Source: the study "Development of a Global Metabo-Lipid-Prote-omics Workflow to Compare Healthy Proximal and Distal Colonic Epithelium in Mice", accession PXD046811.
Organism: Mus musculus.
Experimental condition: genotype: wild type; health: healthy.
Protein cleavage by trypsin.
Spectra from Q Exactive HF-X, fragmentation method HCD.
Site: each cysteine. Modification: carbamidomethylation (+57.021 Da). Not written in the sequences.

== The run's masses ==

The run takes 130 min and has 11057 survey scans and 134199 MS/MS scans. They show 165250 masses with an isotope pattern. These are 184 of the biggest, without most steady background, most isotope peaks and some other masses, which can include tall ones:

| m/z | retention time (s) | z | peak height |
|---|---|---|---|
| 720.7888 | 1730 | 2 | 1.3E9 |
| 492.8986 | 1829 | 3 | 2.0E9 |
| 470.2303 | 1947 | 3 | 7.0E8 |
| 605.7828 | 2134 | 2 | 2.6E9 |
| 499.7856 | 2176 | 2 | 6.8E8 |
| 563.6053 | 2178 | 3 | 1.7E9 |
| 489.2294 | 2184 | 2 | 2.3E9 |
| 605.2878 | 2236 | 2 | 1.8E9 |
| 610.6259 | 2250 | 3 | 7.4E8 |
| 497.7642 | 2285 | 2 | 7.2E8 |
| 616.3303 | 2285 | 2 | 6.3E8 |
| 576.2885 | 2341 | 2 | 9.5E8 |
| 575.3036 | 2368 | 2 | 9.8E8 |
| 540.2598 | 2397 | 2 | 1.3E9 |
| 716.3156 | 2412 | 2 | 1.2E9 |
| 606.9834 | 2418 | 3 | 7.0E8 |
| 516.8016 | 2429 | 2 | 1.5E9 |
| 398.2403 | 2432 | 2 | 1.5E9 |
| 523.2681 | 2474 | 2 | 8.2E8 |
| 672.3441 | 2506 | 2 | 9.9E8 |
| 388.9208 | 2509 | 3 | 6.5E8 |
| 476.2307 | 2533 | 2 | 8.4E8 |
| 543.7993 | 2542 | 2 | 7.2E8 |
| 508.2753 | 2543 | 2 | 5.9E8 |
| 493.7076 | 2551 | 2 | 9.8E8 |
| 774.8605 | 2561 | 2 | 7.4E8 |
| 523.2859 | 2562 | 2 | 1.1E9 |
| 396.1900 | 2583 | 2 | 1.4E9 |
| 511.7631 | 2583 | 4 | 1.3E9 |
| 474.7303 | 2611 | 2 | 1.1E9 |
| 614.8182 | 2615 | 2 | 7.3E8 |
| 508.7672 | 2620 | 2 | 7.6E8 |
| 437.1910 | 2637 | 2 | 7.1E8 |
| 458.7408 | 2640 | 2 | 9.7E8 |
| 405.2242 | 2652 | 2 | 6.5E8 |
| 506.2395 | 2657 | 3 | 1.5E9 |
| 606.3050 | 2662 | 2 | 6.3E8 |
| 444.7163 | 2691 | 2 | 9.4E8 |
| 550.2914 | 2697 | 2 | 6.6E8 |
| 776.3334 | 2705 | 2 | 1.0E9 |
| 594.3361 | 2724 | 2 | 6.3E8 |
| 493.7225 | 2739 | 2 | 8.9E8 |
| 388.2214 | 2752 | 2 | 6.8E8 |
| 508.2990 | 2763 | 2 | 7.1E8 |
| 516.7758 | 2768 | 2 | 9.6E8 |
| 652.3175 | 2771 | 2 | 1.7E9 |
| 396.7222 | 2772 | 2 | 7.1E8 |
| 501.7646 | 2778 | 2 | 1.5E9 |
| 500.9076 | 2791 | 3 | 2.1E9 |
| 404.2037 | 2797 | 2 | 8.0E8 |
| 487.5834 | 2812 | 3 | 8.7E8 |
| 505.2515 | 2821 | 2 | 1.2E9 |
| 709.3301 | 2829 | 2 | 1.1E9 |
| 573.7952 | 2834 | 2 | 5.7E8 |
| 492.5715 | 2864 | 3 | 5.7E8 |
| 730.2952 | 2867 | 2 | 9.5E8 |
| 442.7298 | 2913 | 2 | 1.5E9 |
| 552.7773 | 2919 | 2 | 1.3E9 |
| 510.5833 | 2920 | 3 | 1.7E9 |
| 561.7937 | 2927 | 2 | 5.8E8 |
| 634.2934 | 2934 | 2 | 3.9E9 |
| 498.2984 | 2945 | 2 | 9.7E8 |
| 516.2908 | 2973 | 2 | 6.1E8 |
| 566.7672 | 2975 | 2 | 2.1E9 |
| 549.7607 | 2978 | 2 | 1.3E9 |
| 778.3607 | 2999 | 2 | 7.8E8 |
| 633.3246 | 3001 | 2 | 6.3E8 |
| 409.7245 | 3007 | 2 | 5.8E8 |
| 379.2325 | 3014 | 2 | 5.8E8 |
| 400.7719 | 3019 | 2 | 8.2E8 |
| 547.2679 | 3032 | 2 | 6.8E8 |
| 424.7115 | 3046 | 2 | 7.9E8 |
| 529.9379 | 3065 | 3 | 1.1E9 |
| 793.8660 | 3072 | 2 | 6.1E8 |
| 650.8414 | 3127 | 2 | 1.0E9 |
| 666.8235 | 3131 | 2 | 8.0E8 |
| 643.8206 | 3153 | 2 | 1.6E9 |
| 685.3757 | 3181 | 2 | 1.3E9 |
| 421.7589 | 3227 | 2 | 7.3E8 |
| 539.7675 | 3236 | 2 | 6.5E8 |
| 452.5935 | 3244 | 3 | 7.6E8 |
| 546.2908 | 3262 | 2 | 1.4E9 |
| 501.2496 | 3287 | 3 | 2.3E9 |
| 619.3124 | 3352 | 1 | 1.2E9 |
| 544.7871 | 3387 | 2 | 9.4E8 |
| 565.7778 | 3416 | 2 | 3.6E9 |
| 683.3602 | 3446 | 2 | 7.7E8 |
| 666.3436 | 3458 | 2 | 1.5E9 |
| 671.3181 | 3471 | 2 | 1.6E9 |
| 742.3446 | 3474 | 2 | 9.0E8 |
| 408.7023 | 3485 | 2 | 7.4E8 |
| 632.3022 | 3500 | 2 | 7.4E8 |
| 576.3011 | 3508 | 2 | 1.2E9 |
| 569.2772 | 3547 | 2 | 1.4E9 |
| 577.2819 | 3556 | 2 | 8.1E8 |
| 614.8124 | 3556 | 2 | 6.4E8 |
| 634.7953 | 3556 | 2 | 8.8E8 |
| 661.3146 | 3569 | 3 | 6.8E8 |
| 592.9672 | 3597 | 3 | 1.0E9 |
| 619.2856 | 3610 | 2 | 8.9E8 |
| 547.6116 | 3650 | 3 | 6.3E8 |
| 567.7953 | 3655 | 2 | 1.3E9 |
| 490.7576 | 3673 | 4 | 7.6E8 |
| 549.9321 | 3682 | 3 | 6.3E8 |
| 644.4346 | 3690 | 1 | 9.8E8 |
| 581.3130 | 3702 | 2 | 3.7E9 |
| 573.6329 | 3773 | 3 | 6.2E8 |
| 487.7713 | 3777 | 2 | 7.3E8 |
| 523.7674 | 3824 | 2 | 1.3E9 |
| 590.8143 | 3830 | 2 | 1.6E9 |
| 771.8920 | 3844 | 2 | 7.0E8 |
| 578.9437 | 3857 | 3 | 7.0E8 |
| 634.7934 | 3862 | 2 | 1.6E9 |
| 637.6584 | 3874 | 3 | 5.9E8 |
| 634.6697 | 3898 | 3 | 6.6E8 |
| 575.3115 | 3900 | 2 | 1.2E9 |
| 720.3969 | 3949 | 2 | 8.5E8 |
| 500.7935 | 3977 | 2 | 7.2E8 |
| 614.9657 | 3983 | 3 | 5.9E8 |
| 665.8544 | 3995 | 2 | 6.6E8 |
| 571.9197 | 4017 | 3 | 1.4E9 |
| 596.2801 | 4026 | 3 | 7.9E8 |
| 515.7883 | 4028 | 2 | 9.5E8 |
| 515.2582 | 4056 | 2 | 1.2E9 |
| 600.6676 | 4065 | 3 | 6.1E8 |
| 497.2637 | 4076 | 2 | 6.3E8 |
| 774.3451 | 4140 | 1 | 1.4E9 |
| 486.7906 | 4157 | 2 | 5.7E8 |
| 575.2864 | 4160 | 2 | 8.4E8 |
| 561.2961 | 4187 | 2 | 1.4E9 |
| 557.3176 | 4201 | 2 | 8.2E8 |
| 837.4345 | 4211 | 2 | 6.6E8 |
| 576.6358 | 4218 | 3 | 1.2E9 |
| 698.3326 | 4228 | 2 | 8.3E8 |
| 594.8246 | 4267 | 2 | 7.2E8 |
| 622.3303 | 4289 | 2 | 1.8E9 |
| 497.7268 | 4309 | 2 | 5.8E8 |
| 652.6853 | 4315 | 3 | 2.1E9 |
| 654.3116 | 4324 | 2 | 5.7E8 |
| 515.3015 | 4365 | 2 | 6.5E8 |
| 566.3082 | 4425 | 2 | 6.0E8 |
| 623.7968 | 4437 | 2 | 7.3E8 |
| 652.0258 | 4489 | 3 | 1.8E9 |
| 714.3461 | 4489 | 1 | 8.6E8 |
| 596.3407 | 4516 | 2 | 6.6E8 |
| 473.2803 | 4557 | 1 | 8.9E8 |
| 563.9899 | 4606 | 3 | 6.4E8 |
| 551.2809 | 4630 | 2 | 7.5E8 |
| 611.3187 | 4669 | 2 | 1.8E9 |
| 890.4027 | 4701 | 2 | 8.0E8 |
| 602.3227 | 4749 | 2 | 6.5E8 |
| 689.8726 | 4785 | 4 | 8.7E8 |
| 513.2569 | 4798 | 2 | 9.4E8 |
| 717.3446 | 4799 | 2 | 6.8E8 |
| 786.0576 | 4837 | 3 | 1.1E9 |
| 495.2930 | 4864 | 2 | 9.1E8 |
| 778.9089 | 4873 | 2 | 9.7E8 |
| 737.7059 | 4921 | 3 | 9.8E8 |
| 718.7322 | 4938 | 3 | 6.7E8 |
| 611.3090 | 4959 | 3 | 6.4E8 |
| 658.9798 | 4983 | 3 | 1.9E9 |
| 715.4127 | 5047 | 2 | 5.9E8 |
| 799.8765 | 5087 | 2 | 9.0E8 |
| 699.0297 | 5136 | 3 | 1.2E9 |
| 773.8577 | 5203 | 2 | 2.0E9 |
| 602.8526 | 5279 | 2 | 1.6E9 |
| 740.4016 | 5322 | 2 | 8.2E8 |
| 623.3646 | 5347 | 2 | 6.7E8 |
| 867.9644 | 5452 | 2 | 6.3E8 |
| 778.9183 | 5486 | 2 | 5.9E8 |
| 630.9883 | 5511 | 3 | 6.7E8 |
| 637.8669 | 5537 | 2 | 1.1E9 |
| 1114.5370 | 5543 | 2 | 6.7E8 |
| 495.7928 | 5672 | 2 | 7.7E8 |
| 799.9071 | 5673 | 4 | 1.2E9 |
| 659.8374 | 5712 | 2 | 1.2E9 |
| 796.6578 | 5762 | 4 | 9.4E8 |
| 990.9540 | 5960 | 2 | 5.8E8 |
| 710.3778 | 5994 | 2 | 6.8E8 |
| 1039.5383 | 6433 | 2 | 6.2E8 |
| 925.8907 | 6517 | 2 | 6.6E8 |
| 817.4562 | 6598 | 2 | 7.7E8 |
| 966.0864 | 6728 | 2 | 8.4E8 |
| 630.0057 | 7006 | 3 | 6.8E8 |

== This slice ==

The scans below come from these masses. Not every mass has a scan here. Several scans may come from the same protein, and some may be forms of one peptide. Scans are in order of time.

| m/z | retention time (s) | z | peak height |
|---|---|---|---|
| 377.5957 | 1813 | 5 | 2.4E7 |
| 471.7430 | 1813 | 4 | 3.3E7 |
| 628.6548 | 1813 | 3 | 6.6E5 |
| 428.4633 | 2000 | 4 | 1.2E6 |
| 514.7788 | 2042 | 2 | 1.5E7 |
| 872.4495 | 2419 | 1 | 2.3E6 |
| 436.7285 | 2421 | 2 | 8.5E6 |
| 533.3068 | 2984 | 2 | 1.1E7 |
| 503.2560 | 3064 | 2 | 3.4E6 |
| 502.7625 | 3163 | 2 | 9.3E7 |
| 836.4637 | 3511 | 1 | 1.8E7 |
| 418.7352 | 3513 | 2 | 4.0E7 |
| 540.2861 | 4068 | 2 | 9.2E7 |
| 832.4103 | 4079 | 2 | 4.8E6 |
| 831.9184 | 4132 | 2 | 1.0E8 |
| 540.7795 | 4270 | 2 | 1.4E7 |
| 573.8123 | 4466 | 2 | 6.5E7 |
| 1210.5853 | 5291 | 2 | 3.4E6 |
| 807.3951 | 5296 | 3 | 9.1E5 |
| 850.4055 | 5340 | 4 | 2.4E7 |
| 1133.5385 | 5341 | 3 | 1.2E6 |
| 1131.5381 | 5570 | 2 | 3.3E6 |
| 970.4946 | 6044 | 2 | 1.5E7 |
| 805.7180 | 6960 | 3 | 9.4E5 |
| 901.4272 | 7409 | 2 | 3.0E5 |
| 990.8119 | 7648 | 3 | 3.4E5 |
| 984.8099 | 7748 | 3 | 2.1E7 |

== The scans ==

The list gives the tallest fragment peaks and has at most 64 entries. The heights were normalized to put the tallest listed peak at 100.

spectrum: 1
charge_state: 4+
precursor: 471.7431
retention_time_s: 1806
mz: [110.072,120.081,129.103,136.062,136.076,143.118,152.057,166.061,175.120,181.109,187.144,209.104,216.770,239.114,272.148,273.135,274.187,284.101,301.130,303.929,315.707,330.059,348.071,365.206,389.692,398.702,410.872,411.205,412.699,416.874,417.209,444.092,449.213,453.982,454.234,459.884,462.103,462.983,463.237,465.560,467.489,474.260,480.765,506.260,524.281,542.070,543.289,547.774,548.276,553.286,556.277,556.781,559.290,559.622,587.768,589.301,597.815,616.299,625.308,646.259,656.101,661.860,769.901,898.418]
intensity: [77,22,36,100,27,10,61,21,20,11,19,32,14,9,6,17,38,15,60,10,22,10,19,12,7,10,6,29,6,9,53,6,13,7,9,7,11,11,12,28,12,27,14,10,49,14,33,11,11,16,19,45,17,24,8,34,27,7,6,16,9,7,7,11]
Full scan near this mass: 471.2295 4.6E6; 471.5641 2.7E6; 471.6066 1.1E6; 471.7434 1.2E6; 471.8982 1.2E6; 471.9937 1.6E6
Annotated peaks: 110.07 immonium H, 120.08 immonium F, 175.12 y1, 181.11 a2, 209.10 b2, 315.71 y5++, 453.98 y15++++, 454.23 y15++++ 13C, 467.49 precursor-NH3++++, 480.77 y8++, 524.28 y9++, 559.29 y14+++, 559.62 y14+++ 13C, 589.30 y10-NH3++, 597.82 y10++, 661.86 y11++, 769.90 y13++
Top hit: AHHTDKFSSQDSIVRR 99%

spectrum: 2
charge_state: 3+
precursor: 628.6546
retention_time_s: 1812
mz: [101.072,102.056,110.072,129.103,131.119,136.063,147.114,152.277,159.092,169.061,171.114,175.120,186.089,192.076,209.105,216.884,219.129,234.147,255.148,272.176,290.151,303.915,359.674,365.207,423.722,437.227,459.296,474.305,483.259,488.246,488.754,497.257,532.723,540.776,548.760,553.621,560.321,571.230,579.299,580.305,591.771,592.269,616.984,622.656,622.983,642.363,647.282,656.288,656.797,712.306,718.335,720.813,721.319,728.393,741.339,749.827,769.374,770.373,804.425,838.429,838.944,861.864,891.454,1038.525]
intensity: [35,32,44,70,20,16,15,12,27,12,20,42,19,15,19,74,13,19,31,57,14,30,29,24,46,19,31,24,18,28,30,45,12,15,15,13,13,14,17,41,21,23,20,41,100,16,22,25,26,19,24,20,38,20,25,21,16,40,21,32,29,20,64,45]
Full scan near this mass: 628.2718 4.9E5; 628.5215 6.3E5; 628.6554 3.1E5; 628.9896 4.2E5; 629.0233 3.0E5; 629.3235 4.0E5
Annotated peaks: 101.07 immonium Q, 110.07 immonium H, 175.12 y1, 359.67 b6++, 365.21 b3, 423.72 b7++, 437.23 y8-H2O++, 474.31 y4, 488.25 b8-H2O++, 497.26 b8++, 540.78 b9++, 622.66 precursor-H2O+++, 622.98 precursor-NH3+++, 718.34 b6, 804.43 y7, 891.45 y8, 1038.53 y9
Top hit: RAHHTDKFSSQDSIVR 90%

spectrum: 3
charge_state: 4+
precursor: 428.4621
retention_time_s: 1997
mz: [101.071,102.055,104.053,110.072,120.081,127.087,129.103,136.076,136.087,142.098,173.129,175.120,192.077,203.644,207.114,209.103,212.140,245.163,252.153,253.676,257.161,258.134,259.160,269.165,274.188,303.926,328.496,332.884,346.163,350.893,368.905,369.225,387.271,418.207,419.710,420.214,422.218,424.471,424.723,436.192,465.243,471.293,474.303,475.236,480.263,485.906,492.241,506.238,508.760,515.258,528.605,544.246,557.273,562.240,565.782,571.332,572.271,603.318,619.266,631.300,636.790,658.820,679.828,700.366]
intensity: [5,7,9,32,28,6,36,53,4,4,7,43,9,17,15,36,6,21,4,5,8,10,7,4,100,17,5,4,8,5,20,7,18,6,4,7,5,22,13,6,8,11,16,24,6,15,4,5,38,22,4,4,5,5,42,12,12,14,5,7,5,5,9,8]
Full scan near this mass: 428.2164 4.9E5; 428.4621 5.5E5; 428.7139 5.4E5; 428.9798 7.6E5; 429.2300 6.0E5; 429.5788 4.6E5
Annotated peaks: 110.07 immonium H, 120.08 immonium F, 175.12 y1, 209.10 b2, 257.16 y2-NH3, 274.19 y2, 346.16 b3, 387.27 y3, 422.22 y11+++, 474.30 y4, 506.24 b9++, 562.24 b5, 619.27 b11++, 700.37 y6
Top hit: AHHTDKFSSQ[-17.0265]DSIVR 70%

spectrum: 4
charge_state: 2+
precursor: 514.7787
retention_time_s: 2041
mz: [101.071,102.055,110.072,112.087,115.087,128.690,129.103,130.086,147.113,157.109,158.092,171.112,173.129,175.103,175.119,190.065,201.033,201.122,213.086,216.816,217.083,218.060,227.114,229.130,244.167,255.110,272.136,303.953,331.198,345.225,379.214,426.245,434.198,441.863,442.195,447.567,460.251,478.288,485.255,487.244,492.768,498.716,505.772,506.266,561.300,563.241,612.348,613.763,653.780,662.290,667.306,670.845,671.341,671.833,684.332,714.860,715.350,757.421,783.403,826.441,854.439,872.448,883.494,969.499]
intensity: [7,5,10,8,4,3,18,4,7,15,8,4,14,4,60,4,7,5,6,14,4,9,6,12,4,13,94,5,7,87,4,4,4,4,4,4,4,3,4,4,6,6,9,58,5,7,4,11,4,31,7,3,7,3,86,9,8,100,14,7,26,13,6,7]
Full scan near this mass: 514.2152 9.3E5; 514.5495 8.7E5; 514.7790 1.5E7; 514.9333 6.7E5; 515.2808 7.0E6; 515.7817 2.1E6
Annotated peaks: 112.09 immonium R-NH3, 157.11 y1-H2O, 158.09 y1-NH3, 171.11 VA internal, 173.13 VT-CO internal, 175.12 y1, 201.12 VT internal, 213.09 DP internal, 217.08 TD internal, 229.13 y2-NH3, 255.11 b2-NH3, 272.14 b2, 345.23 y3, 379.21 y7++, 460.25 y4, 505.77 precursor-H2O++, 506.27 precursor-NH3++, 561.30 y5, 667.31 b6-NH3, 684.33 b6, 757.42 y7, 783.40 b7, 826.44 a8, 854.44 b8, 872.45 y8
Top hit: RDPVTDVAR 99%

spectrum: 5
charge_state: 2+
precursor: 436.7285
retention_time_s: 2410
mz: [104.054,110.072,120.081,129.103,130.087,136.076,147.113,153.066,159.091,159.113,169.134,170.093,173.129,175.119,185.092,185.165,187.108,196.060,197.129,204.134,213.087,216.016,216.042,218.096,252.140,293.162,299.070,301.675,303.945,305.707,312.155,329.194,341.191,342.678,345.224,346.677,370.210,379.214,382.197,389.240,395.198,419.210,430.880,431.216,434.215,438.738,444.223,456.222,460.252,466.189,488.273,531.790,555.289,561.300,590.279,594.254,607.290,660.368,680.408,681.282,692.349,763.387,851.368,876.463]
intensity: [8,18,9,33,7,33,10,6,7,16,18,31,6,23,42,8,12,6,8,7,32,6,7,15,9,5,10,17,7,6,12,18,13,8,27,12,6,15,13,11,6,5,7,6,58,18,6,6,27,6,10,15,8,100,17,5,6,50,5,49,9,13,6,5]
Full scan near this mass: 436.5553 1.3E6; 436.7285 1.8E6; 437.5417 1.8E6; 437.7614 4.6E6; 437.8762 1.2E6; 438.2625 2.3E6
Against scan 4, this peptide measures about 156.10 Da lighter. Recurring here: that scan's y1, y3, y4, y5 and y7++.
Annotated peaks: 175.12 y1, 185.09 a2, 213.09 b2, 312.16 b3, 345.22 y3, 370.21 y7-H2O++, 379.21 y7++, 395.20 b4-H2O, 460.25 y4, 561.30 y5, 660.37 y6
Top hit: DPVTDVAR 99%

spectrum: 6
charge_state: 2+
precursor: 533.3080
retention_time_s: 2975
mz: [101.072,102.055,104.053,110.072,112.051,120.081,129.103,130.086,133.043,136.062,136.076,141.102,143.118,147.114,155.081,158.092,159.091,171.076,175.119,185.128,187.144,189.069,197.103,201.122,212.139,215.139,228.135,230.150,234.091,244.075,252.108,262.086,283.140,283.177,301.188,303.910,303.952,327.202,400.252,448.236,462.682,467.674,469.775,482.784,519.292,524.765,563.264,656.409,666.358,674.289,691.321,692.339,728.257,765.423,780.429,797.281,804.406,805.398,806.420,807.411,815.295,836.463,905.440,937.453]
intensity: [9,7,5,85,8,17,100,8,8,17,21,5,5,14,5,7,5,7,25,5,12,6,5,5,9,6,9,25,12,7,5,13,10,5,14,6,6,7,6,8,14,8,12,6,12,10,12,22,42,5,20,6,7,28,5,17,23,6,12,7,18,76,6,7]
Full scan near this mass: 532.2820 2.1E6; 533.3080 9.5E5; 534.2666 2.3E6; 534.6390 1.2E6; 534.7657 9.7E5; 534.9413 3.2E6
Annotated peaks: 120.08 immonium F, 158.09 y1-NH3, 175.12 y1, 212.14 b2-H2O, 230.15 b2, 283.18 b3-H2O, 301.19 b3, 400.25 b4, 482.78 y9++, 519.29 y5, 666.36 y6, 765.42 y7, 836.46 y8
Top hit: TKAVFSISGR 99%

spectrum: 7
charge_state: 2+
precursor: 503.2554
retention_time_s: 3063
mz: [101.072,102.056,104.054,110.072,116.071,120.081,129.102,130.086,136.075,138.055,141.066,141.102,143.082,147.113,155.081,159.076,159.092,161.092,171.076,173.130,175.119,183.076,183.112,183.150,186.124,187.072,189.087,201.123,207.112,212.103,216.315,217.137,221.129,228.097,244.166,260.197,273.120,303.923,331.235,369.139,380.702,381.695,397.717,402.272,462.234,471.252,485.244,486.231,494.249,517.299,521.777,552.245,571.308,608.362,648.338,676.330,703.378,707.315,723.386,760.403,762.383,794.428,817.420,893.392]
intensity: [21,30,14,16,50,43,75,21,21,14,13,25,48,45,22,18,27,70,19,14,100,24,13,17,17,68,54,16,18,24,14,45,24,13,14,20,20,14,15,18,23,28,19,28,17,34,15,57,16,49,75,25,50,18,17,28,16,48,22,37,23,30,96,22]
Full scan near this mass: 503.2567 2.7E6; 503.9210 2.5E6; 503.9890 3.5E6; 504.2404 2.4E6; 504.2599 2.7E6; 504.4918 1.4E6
Annotated peaks: 129.10 y1-H2O, 130.09 y1-NH3, 147.11 y1, 159.09 immonium W, 161.09 a2, 171.08 b2-H2O, 189.09 b2, 228.10 b3-H2O, 260.20 y2, 331.24 y3, 380.70 y7++, 402.27 y4, 494.25 precursor-H2O++, 517.30 y5, 703.38 y6, 760.40 y7, 817.42 y8
Top hit: STGGWN[+0.9840]AALK 99%

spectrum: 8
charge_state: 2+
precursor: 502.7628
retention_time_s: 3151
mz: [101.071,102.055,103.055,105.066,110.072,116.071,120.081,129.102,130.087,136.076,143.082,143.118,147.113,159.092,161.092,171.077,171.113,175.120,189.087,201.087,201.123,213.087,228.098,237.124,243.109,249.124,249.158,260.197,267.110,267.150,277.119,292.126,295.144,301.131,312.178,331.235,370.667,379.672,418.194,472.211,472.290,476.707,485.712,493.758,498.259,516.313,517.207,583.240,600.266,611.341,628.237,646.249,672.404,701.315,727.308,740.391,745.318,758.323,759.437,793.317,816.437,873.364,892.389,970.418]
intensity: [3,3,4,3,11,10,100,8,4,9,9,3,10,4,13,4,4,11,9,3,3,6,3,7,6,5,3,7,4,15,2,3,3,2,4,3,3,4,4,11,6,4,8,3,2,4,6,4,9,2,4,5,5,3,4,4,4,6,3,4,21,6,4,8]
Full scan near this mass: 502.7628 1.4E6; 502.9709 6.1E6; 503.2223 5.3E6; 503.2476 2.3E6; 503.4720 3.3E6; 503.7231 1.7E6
Against scan 7, the neutral mass is about 0.99 Da lighter. Recurring here: that scan's b2, y1, y2 and y3. Moved by the same mass: that scan's y5 to 516.31, y8 to 816.44.
Annotated peaks: 129.10 y1-H2O, 130.09 y1-NH3, 147.11 y1, 159.09 immonium W, 161.09 a2, 171.08 b2-H2O, 189.09 b2, 228.10 b3-H2O, 260.20 y2, 301.13 GGW internal, 331.24 y3, 493.76 precursor-H2O++, 516.31 y5, 816.44 y8
Top hit: STGGWNAALK 99%
Looks chimeric with: FFESYHEVPDGTQCHR, 4+, precursor 502.97. Ions: 175.12 y1, 295.14 b2, 312.18 y2, 472.21 y3, 600.27 y4, 701.32 y5, 873.36 y7, 970.42 y8

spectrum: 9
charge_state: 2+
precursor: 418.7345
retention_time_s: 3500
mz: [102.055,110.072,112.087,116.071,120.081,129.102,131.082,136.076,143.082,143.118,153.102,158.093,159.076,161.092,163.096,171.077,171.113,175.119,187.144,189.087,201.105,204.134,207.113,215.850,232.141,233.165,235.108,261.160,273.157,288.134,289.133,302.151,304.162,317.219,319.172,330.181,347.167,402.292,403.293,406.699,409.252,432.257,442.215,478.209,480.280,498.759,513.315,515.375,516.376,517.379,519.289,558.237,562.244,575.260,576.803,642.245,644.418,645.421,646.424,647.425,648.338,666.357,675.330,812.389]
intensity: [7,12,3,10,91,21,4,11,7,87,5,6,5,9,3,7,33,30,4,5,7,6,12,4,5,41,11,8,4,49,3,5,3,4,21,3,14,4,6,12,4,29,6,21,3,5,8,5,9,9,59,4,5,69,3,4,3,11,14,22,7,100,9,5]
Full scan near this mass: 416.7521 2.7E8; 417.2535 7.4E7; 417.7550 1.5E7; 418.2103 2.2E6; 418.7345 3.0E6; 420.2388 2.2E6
Relative to scan 6, this peptide measures about 229.15 Da lighter. Shared peaks include scan 6's y1, y5 and y6.
Annotated peaks: 112.09 immonium R-NH3, 120.08 immonium F, 143.12 a2, 153.10 b2-H2O, 158.09 y1-NH3, 171.11 b2, 175.12 y1, 207.11 FS-CO internal, 232.14 y2, 235.11 FS internal, 319.17 y3, 432.26 y4, 519.29 y5, 666.36 y6
Top hit: AVFSISGR 99%

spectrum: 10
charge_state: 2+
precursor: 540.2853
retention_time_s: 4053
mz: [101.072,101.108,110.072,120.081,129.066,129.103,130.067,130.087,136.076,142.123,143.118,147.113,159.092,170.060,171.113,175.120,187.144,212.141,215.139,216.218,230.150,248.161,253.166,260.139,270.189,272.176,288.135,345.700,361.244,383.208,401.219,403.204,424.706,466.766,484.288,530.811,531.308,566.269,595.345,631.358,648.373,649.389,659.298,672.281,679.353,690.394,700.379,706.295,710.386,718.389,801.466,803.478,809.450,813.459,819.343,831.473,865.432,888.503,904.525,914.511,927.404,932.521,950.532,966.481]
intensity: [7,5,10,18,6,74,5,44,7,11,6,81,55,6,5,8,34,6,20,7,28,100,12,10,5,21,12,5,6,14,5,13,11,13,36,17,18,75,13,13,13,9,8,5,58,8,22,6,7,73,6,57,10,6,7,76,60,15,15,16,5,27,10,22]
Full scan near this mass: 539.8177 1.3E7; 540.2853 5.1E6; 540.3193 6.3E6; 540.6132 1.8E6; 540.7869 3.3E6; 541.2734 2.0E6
Annotated peaks: 136.08 immonium Y, 159.09 immonium W, 175.12 y1, 187.14 a2, 215.14 b2, 383.21 b3-H2O, 401.22 b3, 403.20 y3, 424.71 y6-NH3++, 566.27 y4, 679.35 y5, 865.43 y6, 966.48 y7
Top hit: ITWIYNNR 99%
Looks chimeric with: IRVDFSITK, 2+, precursor 539.82. Ions: 147.11 y1, 248.16 y2, 361.24 y3, 484.29 b4, 595.35 y5, 631.36 b5, 718.39 b6, 831.47 b7, 932.52 b8

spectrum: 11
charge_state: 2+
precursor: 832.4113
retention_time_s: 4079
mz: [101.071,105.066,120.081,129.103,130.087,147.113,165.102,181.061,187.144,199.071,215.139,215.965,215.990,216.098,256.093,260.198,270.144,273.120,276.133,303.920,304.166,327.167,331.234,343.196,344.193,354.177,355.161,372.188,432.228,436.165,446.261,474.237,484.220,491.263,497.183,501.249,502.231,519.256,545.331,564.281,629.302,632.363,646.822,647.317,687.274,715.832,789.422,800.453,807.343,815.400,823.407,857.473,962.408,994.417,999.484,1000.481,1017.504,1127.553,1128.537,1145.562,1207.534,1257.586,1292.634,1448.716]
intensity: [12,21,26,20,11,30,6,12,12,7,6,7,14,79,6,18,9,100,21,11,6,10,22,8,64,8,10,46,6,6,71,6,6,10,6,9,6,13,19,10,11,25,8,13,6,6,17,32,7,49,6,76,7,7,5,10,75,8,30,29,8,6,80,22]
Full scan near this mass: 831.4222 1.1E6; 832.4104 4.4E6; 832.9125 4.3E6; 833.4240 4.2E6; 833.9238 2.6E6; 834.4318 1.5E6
Annotated peaks: 101.07 immonium Q, 120.08 immonium F, 129.10 y1-H2O, 130.09 y1-NH3, 147.11 y1, 199.07 b2-NH3, 216.10 b2, 256.09 b3-NH3, 260.20 y2, 273.12 b3, 276.13 FQ internal, 304.17 GVF internal, 331.23 y3, 344.19 a4, 354.18 b4-H2O, 355.16 b4-NH3, 372.19 b4, 432.23 QGVF internal, 436.17 FQC internal, 446.26 y4, 491.26 a5, 501.25 b5-H2O, 502.23 b5-NH3, 519.26 b5, 545.33 y5, 564.28 y11-H2O++, 629.30 b6-H2O, 632.36 y6, 646.82 y12++, 647.32 b6, 800.45 y8, 807.34 b7, 823.41 precursor-H2O++, 857.47 y9, 999.48 y10-H2O, 1000.48 y10-NH3, 1017.50 y10, 1127.55 y11-H2O, 1128.54 y11-NH3, 1145.56 y11, 1292.63 y12, 1448.72 y14
Top hit: SQGVFQCGPASVN[+0.9840]AIK 99%

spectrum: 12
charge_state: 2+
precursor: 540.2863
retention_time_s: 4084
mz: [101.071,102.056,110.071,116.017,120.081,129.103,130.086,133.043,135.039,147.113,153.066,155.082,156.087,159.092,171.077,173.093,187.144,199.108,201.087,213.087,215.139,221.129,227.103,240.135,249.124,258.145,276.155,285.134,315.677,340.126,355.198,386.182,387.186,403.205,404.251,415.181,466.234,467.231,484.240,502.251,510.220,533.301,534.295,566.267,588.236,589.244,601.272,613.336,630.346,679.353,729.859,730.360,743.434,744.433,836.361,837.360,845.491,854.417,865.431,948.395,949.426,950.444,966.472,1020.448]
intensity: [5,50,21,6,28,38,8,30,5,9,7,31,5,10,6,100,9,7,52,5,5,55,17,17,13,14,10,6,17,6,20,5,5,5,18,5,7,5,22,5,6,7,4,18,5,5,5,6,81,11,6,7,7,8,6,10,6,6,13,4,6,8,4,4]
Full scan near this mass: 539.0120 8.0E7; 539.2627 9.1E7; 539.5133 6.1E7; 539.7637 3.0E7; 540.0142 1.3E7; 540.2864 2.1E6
The same precursor as scan 10. Shared peaks include that scan's b2, y3, y4, y5, y6 and y7.
Annotated peaks: 159.09 immonium W, 187.14 a2, 215.14 b2, 386.18 y3-NH3, 403.21 y3, 566.27 y4, 679.35 y5, 865.43 y6, 966.47 y7
Top hit: ITWIYNNR 90%

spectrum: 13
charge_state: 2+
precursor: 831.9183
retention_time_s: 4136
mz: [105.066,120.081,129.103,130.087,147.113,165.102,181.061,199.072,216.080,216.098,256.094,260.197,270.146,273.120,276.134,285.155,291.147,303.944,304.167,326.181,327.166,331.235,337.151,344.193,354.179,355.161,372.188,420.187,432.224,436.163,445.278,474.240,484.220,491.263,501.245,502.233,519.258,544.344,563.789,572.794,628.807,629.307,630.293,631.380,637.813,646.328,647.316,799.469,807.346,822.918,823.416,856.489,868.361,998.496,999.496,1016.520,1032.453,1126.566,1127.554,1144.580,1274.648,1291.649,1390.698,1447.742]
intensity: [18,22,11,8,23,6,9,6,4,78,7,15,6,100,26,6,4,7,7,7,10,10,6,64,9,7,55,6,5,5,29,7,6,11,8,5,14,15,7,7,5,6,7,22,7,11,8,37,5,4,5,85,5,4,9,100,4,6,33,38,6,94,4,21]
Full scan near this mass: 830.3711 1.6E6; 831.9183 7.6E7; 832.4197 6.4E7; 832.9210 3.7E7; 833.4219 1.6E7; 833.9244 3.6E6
Compared with scan 11, the neutral mass is about 0.99 Da lighter. Recurring here: scan 11's b3, b4, b5, b6, b7, y1, y2 and y3. Shifted by that mass: scan 11's y4 to 445.28, y5 to 544.34, y6 to 631.38, y8 to 799.47, y9 to 856.49.
Annotated peaks: 120.08 immonium F, 129.10 y1-H2O, 130.09 y1-NH3, 147.11 y1, 199.07 b2-NH3, 216.10 b2, 256.09 b3-NH3, 260.20 y2, 273.12 b3, 276.13 FQ internal, 285.16 QGV internal, 304.17 GVF internal, 331.24 y3, 344.19 a4, 354.18 b4-H2O, 355.16 b4-NH3, 372.19 b4, 432.22 QGVF internal, 436.16 FQC internal, 445.28 y4, 491.26 a5, 501.25 b5-H2O, 502.23 b5-NH3, 519.26 b5, 544.34 y5, 563.79 y11-H2O++, 572.79 y11++, 629.31 b6-H2O, 630.29 b6-NH3, 631.38 y6, 637.81 y12-NH3++, 646.33 y12++, 647.32 b6, 799.47 y8, 807.35 b7, 822.92 precursor-H2O++, 823.42 precursor-H2O++ 13C, 856.49 y9, 999.50 y10-NH3, 1016.52 y10, 1032.45 b10, 1126.57 y11-H2O, 1127.55 y11-NH3, 1144.58 y11, 1291.65 y12, 1447.74 y14
Top hit: SQGVFQCGPASVNAIK 99%

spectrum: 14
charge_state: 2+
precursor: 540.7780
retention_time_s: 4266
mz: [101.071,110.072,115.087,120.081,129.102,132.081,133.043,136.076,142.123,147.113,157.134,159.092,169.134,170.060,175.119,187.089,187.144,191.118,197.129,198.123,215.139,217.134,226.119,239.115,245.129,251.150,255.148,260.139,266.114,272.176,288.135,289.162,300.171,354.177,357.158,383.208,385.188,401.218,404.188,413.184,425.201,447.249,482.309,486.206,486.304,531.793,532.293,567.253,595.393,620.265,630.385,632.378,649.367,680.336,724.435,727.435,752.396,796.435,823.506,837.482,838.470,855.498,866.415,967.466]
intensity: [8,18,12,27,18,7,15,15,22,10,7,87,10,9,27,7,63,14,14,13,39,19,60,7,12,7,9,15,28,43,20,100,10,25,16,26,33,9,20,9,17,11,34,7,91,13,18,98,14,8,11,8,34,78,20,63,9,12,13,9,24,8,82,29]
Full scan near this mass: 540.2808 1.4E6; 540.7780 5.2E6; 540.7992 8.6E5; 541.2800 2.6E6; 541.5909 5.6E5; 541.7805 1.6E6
Compared with scan 12, this peptide measures about 0.98 Da heavier. Recurring here: that scan's b2. Shifted by that mass: that scan's y3 to 404.19, y4 to 567.25, y5 to 680.34, y6 to 866.42, y7 to 967.47.
Annotated peaks: 136.08 immonium Y, 159.09 immonium W, 175.12 y1, 187.14 a2, 197.13 b2-H2O, 215.14 b2, 260.14 TW-CO internal, 272.18 WI-CO internal, 288.14 TW internal, 289.16 y2, 300.17 WI internal, 383.21 b3-H2O, 401.22 b3, 404.19 y3, 425.20 y6-NH3++, 567.25 y4, 680.34 y5, 866.42 y6, 967.47 y7
Top hit: ITWIYN[+0.9840]NR 95%

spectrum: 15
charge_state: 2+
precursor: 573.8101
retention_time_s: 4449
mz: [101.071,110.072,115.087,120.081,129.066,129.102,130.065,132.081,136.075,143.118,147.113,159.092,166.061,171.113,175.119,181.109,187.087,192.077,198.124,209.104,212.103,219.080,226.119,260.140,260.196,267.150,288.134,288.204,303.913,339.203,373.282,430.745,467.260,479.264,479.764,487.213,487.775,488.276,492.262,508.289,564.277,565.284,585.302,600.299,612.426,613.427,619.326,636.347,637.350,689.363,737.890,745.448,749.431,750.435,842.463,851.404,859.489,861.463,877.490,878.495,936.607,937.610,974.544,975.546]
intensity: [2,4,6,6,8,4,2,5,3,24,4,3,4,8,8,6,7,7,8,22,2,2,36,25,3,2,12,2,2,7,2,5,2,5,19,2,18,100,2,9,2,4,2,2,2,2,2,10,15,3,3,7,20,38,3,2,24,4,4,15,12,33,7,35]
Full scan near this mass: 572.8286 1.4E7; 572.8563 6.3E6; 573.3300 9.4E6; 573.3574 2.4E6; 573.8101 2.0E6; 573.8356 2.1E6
Annotated peaks: 129.10 y1-H2O, 147.11 y1, 159.09 immonium W, 260.14 a2, 260.20 y2, 288.13 b2, 373.28 y3, 745.45 y7, 842.46 y8-NH3, 859.49 y8
Top hit: TWNGSVEILK 90%

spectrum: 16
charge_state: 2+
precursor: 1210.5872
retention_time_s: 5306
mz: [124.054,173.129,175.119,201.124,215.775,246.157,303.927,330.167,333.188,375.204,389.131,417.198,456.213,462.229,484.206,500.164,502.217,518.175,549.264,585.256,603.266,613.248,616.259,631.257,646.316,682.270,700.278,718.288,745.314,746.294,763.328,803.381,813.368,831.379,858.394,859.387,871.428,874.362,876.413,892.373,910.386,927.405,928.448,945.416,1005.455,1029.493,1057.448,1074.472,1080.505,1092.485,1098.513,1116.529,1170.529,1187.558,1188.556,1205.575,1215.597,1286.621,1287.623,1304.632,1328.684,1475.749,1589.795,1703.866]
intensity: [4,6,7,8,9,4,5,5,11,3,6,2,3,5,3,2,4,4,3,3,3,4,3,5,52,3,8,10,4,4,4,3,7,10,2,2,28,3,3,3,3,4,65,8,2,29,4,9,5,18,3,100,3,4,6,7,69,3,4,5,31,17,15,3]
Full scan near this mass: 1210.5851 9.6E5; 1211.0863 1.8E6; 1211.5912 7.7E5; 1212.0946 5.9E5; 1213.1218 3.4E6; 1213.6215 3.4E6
Annotated peaks: 173.13 a2, 175.12 y1, 201.12 b2, 246.16 y2, 330.17 b3, 333.19 y3, 375.20 LNF internal, 389.13 SGED internal, 417.20 b4, 456.21 b5-H2O, 462.23 y4, 549.26 y5, 585.26 b6-H2O, 603.27 b6, 646.32 y6, 700.28 b7-H2O, 718.29 b7, 803.38 a8, 813.37 b8-H2O, 831.38 b8, 871.43 y8, 927.41 b9-H2O, 928.45 y9, 945.42 b9, 1029.49 y10, 1074.47 b10-H2O, 1092.49 b10, 1098.51 y11-H2O, 1116.53 y11, 1187.56 b11-H2O, 1188.56 b11-H2O 13C, 1205.58 b11, 1215.60 y12, 1286.62 b12-H2O, 1287.62 b12-NH3, 1304.63 b12, 1328.68 y13, 1475.75 y14, 1589.80 y15
Top hit: SLESGEDLNFIVSTGPQPSESAR 99%

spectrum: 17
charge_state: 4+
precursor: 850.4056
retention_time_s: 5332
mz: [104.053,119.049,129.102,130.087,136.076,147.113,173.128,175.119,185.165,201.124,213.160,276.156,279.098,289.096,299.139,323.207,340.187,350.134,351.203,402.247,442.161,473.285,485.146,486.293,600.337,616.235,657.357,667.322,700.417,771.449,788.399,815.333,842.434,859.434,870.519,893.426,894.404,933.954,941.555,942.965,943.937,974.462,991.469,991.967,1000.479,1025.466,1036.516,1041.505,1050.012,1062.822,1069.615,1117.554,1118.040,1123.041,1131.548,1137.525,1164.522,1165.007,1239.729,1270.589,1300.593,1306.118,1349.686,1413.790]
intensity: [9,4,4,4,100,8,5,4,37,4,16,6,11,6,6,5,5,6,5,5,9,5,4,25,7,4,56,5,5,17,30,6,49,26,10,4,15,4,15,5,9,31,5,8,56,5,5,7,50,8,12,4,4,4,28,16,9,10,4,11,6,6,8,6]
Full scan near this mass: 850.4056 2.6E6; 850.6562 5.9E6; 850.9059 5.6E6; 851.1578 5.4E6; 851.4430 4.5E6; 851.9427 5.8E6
Annotated peaks: 104.05 immonium M, 129.10 y1-H2O, 130.09 y1-NH3, 136.08 immonium Y, 147.11 y1, 173.13 LS-CO internal, 185.17 a2, 201.12 LS internal, 213.16 b2, 276.16 y2, 279.10 YD internal, 340.19 PLE internal, 350.13 YDA internal, 442.16 YYD internal, 486.29 y4, 600.34 y5, 657.36 y6, 667.32 b18+++, 788.40 y7, 859.43 y8, 893.43 b16++, 933.95 b17-H2O++, 942.97 b17++, 974.46 y9, 991.47 b18-H2O++, 991.97 b18-NH3++, 1000.48 b18++, 1041.51 b19-NH3++, 1050.01 b19++, 1062.82 y28+++, 1123.04 b20-NH3++, 1131.55 b20++, 1137.53 y10, 1270.59 b22++, 1300.59 y11, 1306.12 b23++
Top hit: VITNFNSAHDTDRNLSVDVYYDAMGNPLEK 90%

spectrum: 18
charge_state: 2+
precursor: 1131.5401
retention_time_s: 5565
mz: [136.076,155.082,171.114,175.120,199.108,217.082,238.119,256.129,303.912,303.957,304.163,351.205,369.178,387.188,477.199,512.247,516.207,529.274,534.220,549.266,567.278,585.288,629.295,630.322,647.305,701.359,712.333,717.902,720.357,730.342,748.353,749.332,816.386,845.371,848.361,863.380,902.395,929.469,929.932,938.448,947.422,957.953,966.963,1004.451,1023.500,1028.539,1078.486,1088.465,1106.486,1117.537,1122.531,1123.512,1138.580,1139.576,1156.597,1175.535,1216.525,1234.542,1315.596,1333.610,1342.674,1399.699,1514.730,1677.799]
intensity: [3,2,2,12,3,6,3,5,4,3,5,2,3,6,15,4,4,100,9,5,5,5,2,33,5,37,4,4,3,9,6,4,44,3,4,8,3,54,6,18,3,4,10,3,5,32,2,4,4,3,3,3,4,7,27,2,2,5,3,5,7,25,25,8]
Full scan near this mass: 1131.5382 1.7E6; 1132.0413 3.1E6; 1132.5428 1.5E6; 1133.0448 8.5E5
Annotated peaks: 136.08 immonium Y, 155.08 GP internal, 171.11 LG internal, 175.12 y1, 199.11 PT internal, 217.08 b2, 238.12 GPT-H2O internal, 256.13 GPT internal, 304.16 y2, 369.18 b4-H2O, 387.19 b4, 477.20 PTYN[+0.9840] internal, 512.25 y4-NH3, 529.27 y4, 534.22 PTYN[+0.9840]G internal, 567.28 b6-H2O, 585.29 b6, 630.32 y5, 701.36 y6, 720.36 a7, 730.34 b7-H2O, 748.35 b7, 816.39 y7, 845.37 b8-H2O, 863.38 b8, 902.40 b9-H2O, 929.47 y8, 929.93 y16-NH3++, 938.45 y16++, 957.95 y17-H2O++, 966.96 y17++, 1023.50 y18++, 1028.54 y9, 1078.49 a10, 1088.47 b10-H2O, 1106.49 b10, 1122.53 precursor-H2O++, 1138.58 y10-H2O, 1139.58 y10-NH3, 1156.60 y10, 1216.53 b11-H2O, 1234.54 b11, 1315.60 b12-H2O, 1333.61 b12, 1342.67 y11, 1399.70 y12, 1514.73 y13, 1677.80 y14
Top hit: TDLGPTYN[+0.9840]GWQVLDATPQER 99%

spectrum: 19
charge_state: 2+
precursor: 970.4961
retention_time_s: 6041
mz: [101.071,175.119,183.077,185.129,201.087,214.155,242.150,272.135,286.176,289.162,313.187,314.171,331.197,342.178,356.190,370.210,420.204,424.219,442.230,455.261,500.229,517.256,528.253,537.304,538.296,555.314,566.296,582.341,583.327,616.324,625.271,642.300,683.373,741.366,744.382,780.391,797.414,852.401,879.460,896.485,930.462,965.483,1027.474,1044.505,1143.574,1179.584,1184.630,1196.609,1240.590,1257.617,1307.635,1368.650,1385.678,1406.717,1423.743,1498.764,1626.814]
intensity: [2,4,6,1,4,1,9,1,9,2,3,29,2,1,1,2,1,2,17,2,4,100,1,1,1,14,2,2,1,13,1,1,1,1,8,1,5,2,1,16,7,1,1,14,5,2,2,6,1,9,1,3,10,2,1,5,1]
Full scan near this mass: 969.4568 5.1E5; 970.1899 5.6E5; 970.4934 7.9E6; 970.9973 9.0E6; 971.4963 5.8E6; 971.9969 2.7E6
Annotated peaks: 101.07 immonium Q, 175.12 y1, 183.08 b2-H2O, 185.13 AL internal, 201.09 b2, 214.16 LQ-CO internal, 242.15 LQ internal, 272.14 y2-NH3, 286.18 a3, 289.16 y2, 313.19 ALQ internal, 314.17 b3, 342.18 QNV internal, 370.21 QIQ internal, 420.20 y3, 424.22 b4-H2O, 442.23 b4, 455.26 IQNV internal, 500.23 y4-NH3, 517.26 y4, 528.25 VNWQ internal, 537.30 b5-H2O, 555.31 b5, 616.32 y5, 683.37 b6, 741.37 y12-NH3++, 744.38 y6, 780.39 b7-NH3, 797.41 b7, 879.46 b8-NH3, 896.49 b8, 930.46 y7, 1027.47 y8-NH3, 1044.51 y8, 1143.57 y9, 1179.58 b10-NH3, 1196.61 b10, 1240.59 y10-NH3, 1257.62 y10, 1307.64 b11-NH3, 1368.65 y11-NH3, 1385.68 y11, 1406.72 b12-NH3, 1423.74 b12, 1498.76 y12, 1626.81 y13
Top hit: [+42.0106]-SALQIQNVNWQVPMNR 99%

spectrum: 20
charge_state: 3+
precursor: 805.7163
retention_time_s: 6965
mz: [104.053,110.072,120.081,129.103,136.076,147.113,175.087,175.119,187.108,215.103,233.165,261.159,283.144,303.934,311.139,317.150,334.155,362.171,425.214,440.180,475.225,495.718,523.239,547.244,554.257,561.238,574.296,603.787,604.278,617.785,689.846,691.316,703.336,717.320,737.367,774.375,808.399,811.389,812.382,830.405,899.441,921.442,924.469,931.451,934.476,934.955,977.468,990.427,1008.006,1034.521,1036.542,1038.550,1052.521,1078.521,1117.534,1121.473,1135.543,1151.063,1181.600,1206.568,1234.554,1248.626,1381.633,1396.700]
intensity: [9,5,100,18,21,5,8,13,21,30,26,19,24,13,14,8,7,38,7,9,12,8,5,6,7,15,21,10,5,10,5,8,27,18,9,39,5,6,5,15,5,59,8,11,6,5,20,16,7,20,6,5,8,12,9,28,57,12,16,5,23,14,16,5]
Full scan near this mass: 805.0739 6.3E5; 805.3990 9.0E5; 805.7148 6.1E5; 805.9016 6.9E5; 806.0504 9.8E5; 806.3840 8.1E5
Annotated peaks: 104.05 immonium M, 120.08 immonium F, 175.12 y1, 233.17 IF-CO internal, 261.16 IF internal, 440.18 b5-H2O, 475.23 y4, 495.72 b9++, 561.24 b10++, 574.30 y5, 617.79 b11++, 691.32 b12++, 703.34 y6, 774.38 y7, 812.38 b14-H2O++, 921.44 y8, 990.43 b9, 1034.52 y9, 1121.47 b10, 1135.54 y19-NH3++, 1181.60 y10, 1234.55 b11, 1381.63 b12
Top hit: AGDVDRNFDMIFIFAEVNADR 99%
Looks chimeric with: DVFLGTFLYEYSR, 2+, precursor 805.40. Ions: 215.10 b2, 362.17 b3, 425.21 y3, 554.26 y4, 717.32 y5, 830.41 y6, 977.47 y7, 1078.52 y8, 1248.63 y10

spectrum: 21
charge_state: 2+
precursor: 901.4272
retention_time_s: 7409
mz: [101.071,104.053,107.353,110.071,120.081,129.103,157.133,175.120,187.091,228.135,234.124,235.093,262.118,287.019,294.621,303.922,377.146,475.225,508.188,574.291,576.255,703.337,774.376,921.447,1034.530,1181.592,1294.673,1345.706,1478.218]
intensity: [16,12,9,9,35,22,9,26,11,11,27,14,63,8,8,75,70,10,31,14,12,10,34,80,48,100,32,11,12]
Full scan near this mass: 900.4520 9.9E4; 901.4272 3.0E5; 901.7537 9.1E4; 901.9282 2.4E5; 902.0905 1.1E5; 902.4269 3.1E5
Relative to scan 20, this peptide measures about 613.29 Da lighter. Shared peaks include scan 20's y1, y4, y5, y6, y7, y8, y9 and y10. Moved by the same mass: that scan's b9 to 377.15 (b3 here), b10 to 508.19 (b4 here).
Annotated peaks: 104.05 immonium M, 120.08 immonium F, 175.12 y1, 234.12 a2, 262.12 b2, 377.15 b3, 475.23 y4, 508.19 b4, 574.29 y5, 703.34 y6, 774.38 y7, 921.45 y8, 1034.53 y9, 1181.59 y10, 1294.67 y11
Top hit: NFDMIFIFAEVNADR 90%

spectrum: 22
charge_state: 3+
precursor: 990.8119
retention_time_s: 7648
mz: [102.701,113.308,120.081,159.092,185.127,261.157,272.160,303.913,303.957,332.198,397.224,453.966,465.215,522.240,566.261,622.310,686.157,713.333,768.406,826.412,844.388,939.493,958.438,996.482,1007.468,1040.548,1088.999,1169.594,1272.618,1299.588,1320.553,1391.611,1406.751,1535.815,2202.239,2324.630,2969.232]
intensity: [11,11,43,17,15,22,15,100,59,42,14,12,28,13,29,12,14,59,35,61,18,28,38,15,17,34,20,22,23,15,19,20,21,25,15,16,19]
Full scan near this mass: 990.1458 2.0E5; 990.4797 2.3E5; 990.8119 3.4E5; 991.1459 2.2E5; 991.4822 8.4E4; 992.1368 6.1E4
Annotated peaks: 120.08 immonium F, 159.09 immonium W, 272.16 b3, 397.22 PWL internal, 465.22 VFMS internal, 522.24 M[+15.9949]LFN internal, 713.33 y6, 844.39 y7, 939.49 b8, 958.44 y16++, 1089.00 y18++, 1320.55 y11, 1391.61 y12
Top hit: LGTFIM[+15.9949]LFNPWLQADDVFMSNHAER at M+2 90%

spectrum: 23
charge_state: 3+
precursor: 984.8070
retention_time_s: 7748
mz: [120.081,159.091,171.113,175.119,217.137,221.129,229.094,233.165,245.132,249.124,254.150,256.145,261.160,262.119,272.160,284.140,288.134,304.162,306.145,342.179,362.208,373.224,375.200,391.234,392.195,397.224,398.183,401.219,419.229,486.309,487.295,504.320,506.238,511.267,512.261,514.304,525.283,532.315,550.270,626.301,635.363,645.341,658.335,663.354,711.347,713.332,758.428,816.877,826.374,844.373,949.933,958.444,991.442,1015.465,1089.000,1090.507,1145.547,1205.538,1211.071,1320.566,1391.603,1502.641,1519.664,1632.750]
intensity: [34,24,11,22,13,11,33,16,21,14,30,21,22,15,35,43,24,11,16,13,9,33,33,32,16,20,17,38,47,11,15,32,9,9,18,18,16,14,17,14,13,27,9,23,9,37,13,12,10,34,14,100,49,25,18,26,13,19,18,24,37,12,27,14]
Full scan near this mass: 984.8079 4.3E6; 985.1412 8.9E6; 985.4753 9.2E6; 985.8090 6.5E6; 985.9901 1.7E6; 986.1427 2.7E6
Annotated peaks: 120.08 immonium F, 159.09 immonium W, 171.11 b2, 175.12 y1, 217.14 IM-CO internal, 221.13 TF-CO internal, 233.17 FI-CO internal, 245.13 IM internal, 249.12 TF internal, 254.15 b3-H2O, 256.15 PW-CO internal, 261.16 FI internal, 262.12 FN internal, 272.16 b3, 284.14 PW internal, 288.13 GTF-H2O internal, 304.16 y2, 306.15 GTF internal, 362.21 TFI internal, 375.20 y3, 391.23 a4, 397.22 PWL internal, 398.18 NPW internal, 401.22 b4-H2O, 419.23 b4, 504.32 a5, 511.27 NPWL internal, 512.26 y4, 514.30 b5-H2O, 525.28 PWLQ internal, 532.32 b5, 626.30 y5, 635.36 a6, 645.34 b6-H2O, 663.35 b6, 711.35 PWLQAD internal, 713.33 y6, 758.43 b7-H2O, 816.88 y14++, 844.37 y7, 949.93 y16-NH3++, 958.44 y16++, 991.44 y8, 1015.47 y17++, 1089.00 y18++, 1090.51 y9, 1145.55 y19++, 1205.54 y10, 1211.07 y20++, 1320.57 y11, 1391.60 y12, 1502.64 y13-NH3, 1519.66 y13, 1632.75 y14
Top hit: LGTFIMLFNPWLQADDVFMSNHAER 90%

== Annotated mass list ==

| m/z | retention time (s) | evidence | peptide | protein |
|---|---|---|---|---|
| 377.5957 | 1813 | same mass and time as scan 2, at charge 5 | RAHHTDKFSSQDSIVR | Tgm3 |
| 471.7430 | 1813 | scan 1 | AHHTDKFSSQDSIVRR | Tgm3 |
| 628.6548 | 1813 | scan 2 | RAHHTDKFSSQDSIVR | Tgm3 |
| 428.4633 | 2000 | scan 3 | AHHTDKFSSQ[-17.0265]DSIVR (uncertain) | Tgm3, if the peptide is right |
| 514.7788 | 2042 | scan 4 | RDPVTDVAR | Tgm3 |
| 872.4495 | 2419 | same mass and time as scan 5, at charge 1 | DPVTDVAR | Tgm3 |
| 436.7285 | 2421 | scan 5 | DPVTDVAR | Tgm3 |
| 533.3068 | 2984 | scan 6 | TKAVFSISGR | Tgm3 |
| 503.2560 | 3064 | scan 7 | STGGWN[+0.9840]AALK | Tgm3 |
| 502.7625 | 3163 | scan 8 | STGGWNAALK | Tgm3 |
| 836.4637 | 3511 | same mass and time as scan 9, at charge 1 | AVFSISGR | Tgm3 |
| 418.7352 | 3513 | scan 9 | AVFSISGR | Tgm3 |
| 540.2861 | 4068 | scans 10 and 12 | ITWIYNNR | Tgm3 |
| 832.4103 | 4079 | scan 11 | SQGVFQCGPASVN[+0.9840]AIK | Tgm3 |
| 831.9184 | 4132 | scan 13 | SQGVFQCGPASVNAIK | Tgm3 |
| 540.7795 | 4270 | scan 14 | ITWIYN[+0.9840]NR | Tgm3 |
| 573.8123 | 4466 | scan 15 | TWNGSVEILK | Tgm3 |
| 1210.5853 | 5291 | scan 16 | SLESGEDLNFIVSTGPQPSESAR | Tgm3 |
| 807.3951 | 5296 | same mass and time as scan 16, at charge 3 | SLESGEDLNFIVSTGPQPSESAR | Tgm3 |
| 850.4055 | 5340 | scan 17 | VITNFNSAHDTDRNLSVDVYYDAMGNPLEK | Tgm3 |
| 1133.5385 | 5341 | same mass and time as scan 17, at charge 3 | VITNFNSAHDTDRNLSVDVYYDAMGNPLEK | Tgm3 |
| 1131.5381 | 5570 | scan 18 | TDLGPTYN[+0.9840]GWQVLDATPQER | Tgm3 |
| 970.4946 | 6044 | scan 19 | [+42.0106]-SALQIQNVNWQVPMNR | Tgm3 |
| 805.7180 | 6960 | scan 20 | AGDVDRNFDMIFIFAEVNADR | Tgm3 |
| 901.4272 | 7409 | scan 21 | NFDMIFIFAEVNADR | Tgm3 |
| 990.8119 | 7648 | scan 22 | LGTFIM[+15.9949]LFNPWLQADDVFMSNHAER at M+2 | Tgm3 |
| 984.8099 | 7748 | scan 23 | LGTFIMLFNPWLQADDVFMSNHAER | Tgm3 |

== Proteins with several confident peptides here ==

- Scans 1, 2, 4, 5, 6, 7, 8, 9, 10, 11, 12, 13, 14, 15, 16, 17, 18, 19, 20, 21, 22 and 23: 17 peptides of Protein-glutamine gamma-glutamyltransferase E (Tgm3, Q08189). These scans cover residues 2-34, 47-89, 128-152, 201-209, 249-258, 293-322 and 341-405 of its 693 residues. Scan 3 may belong here too.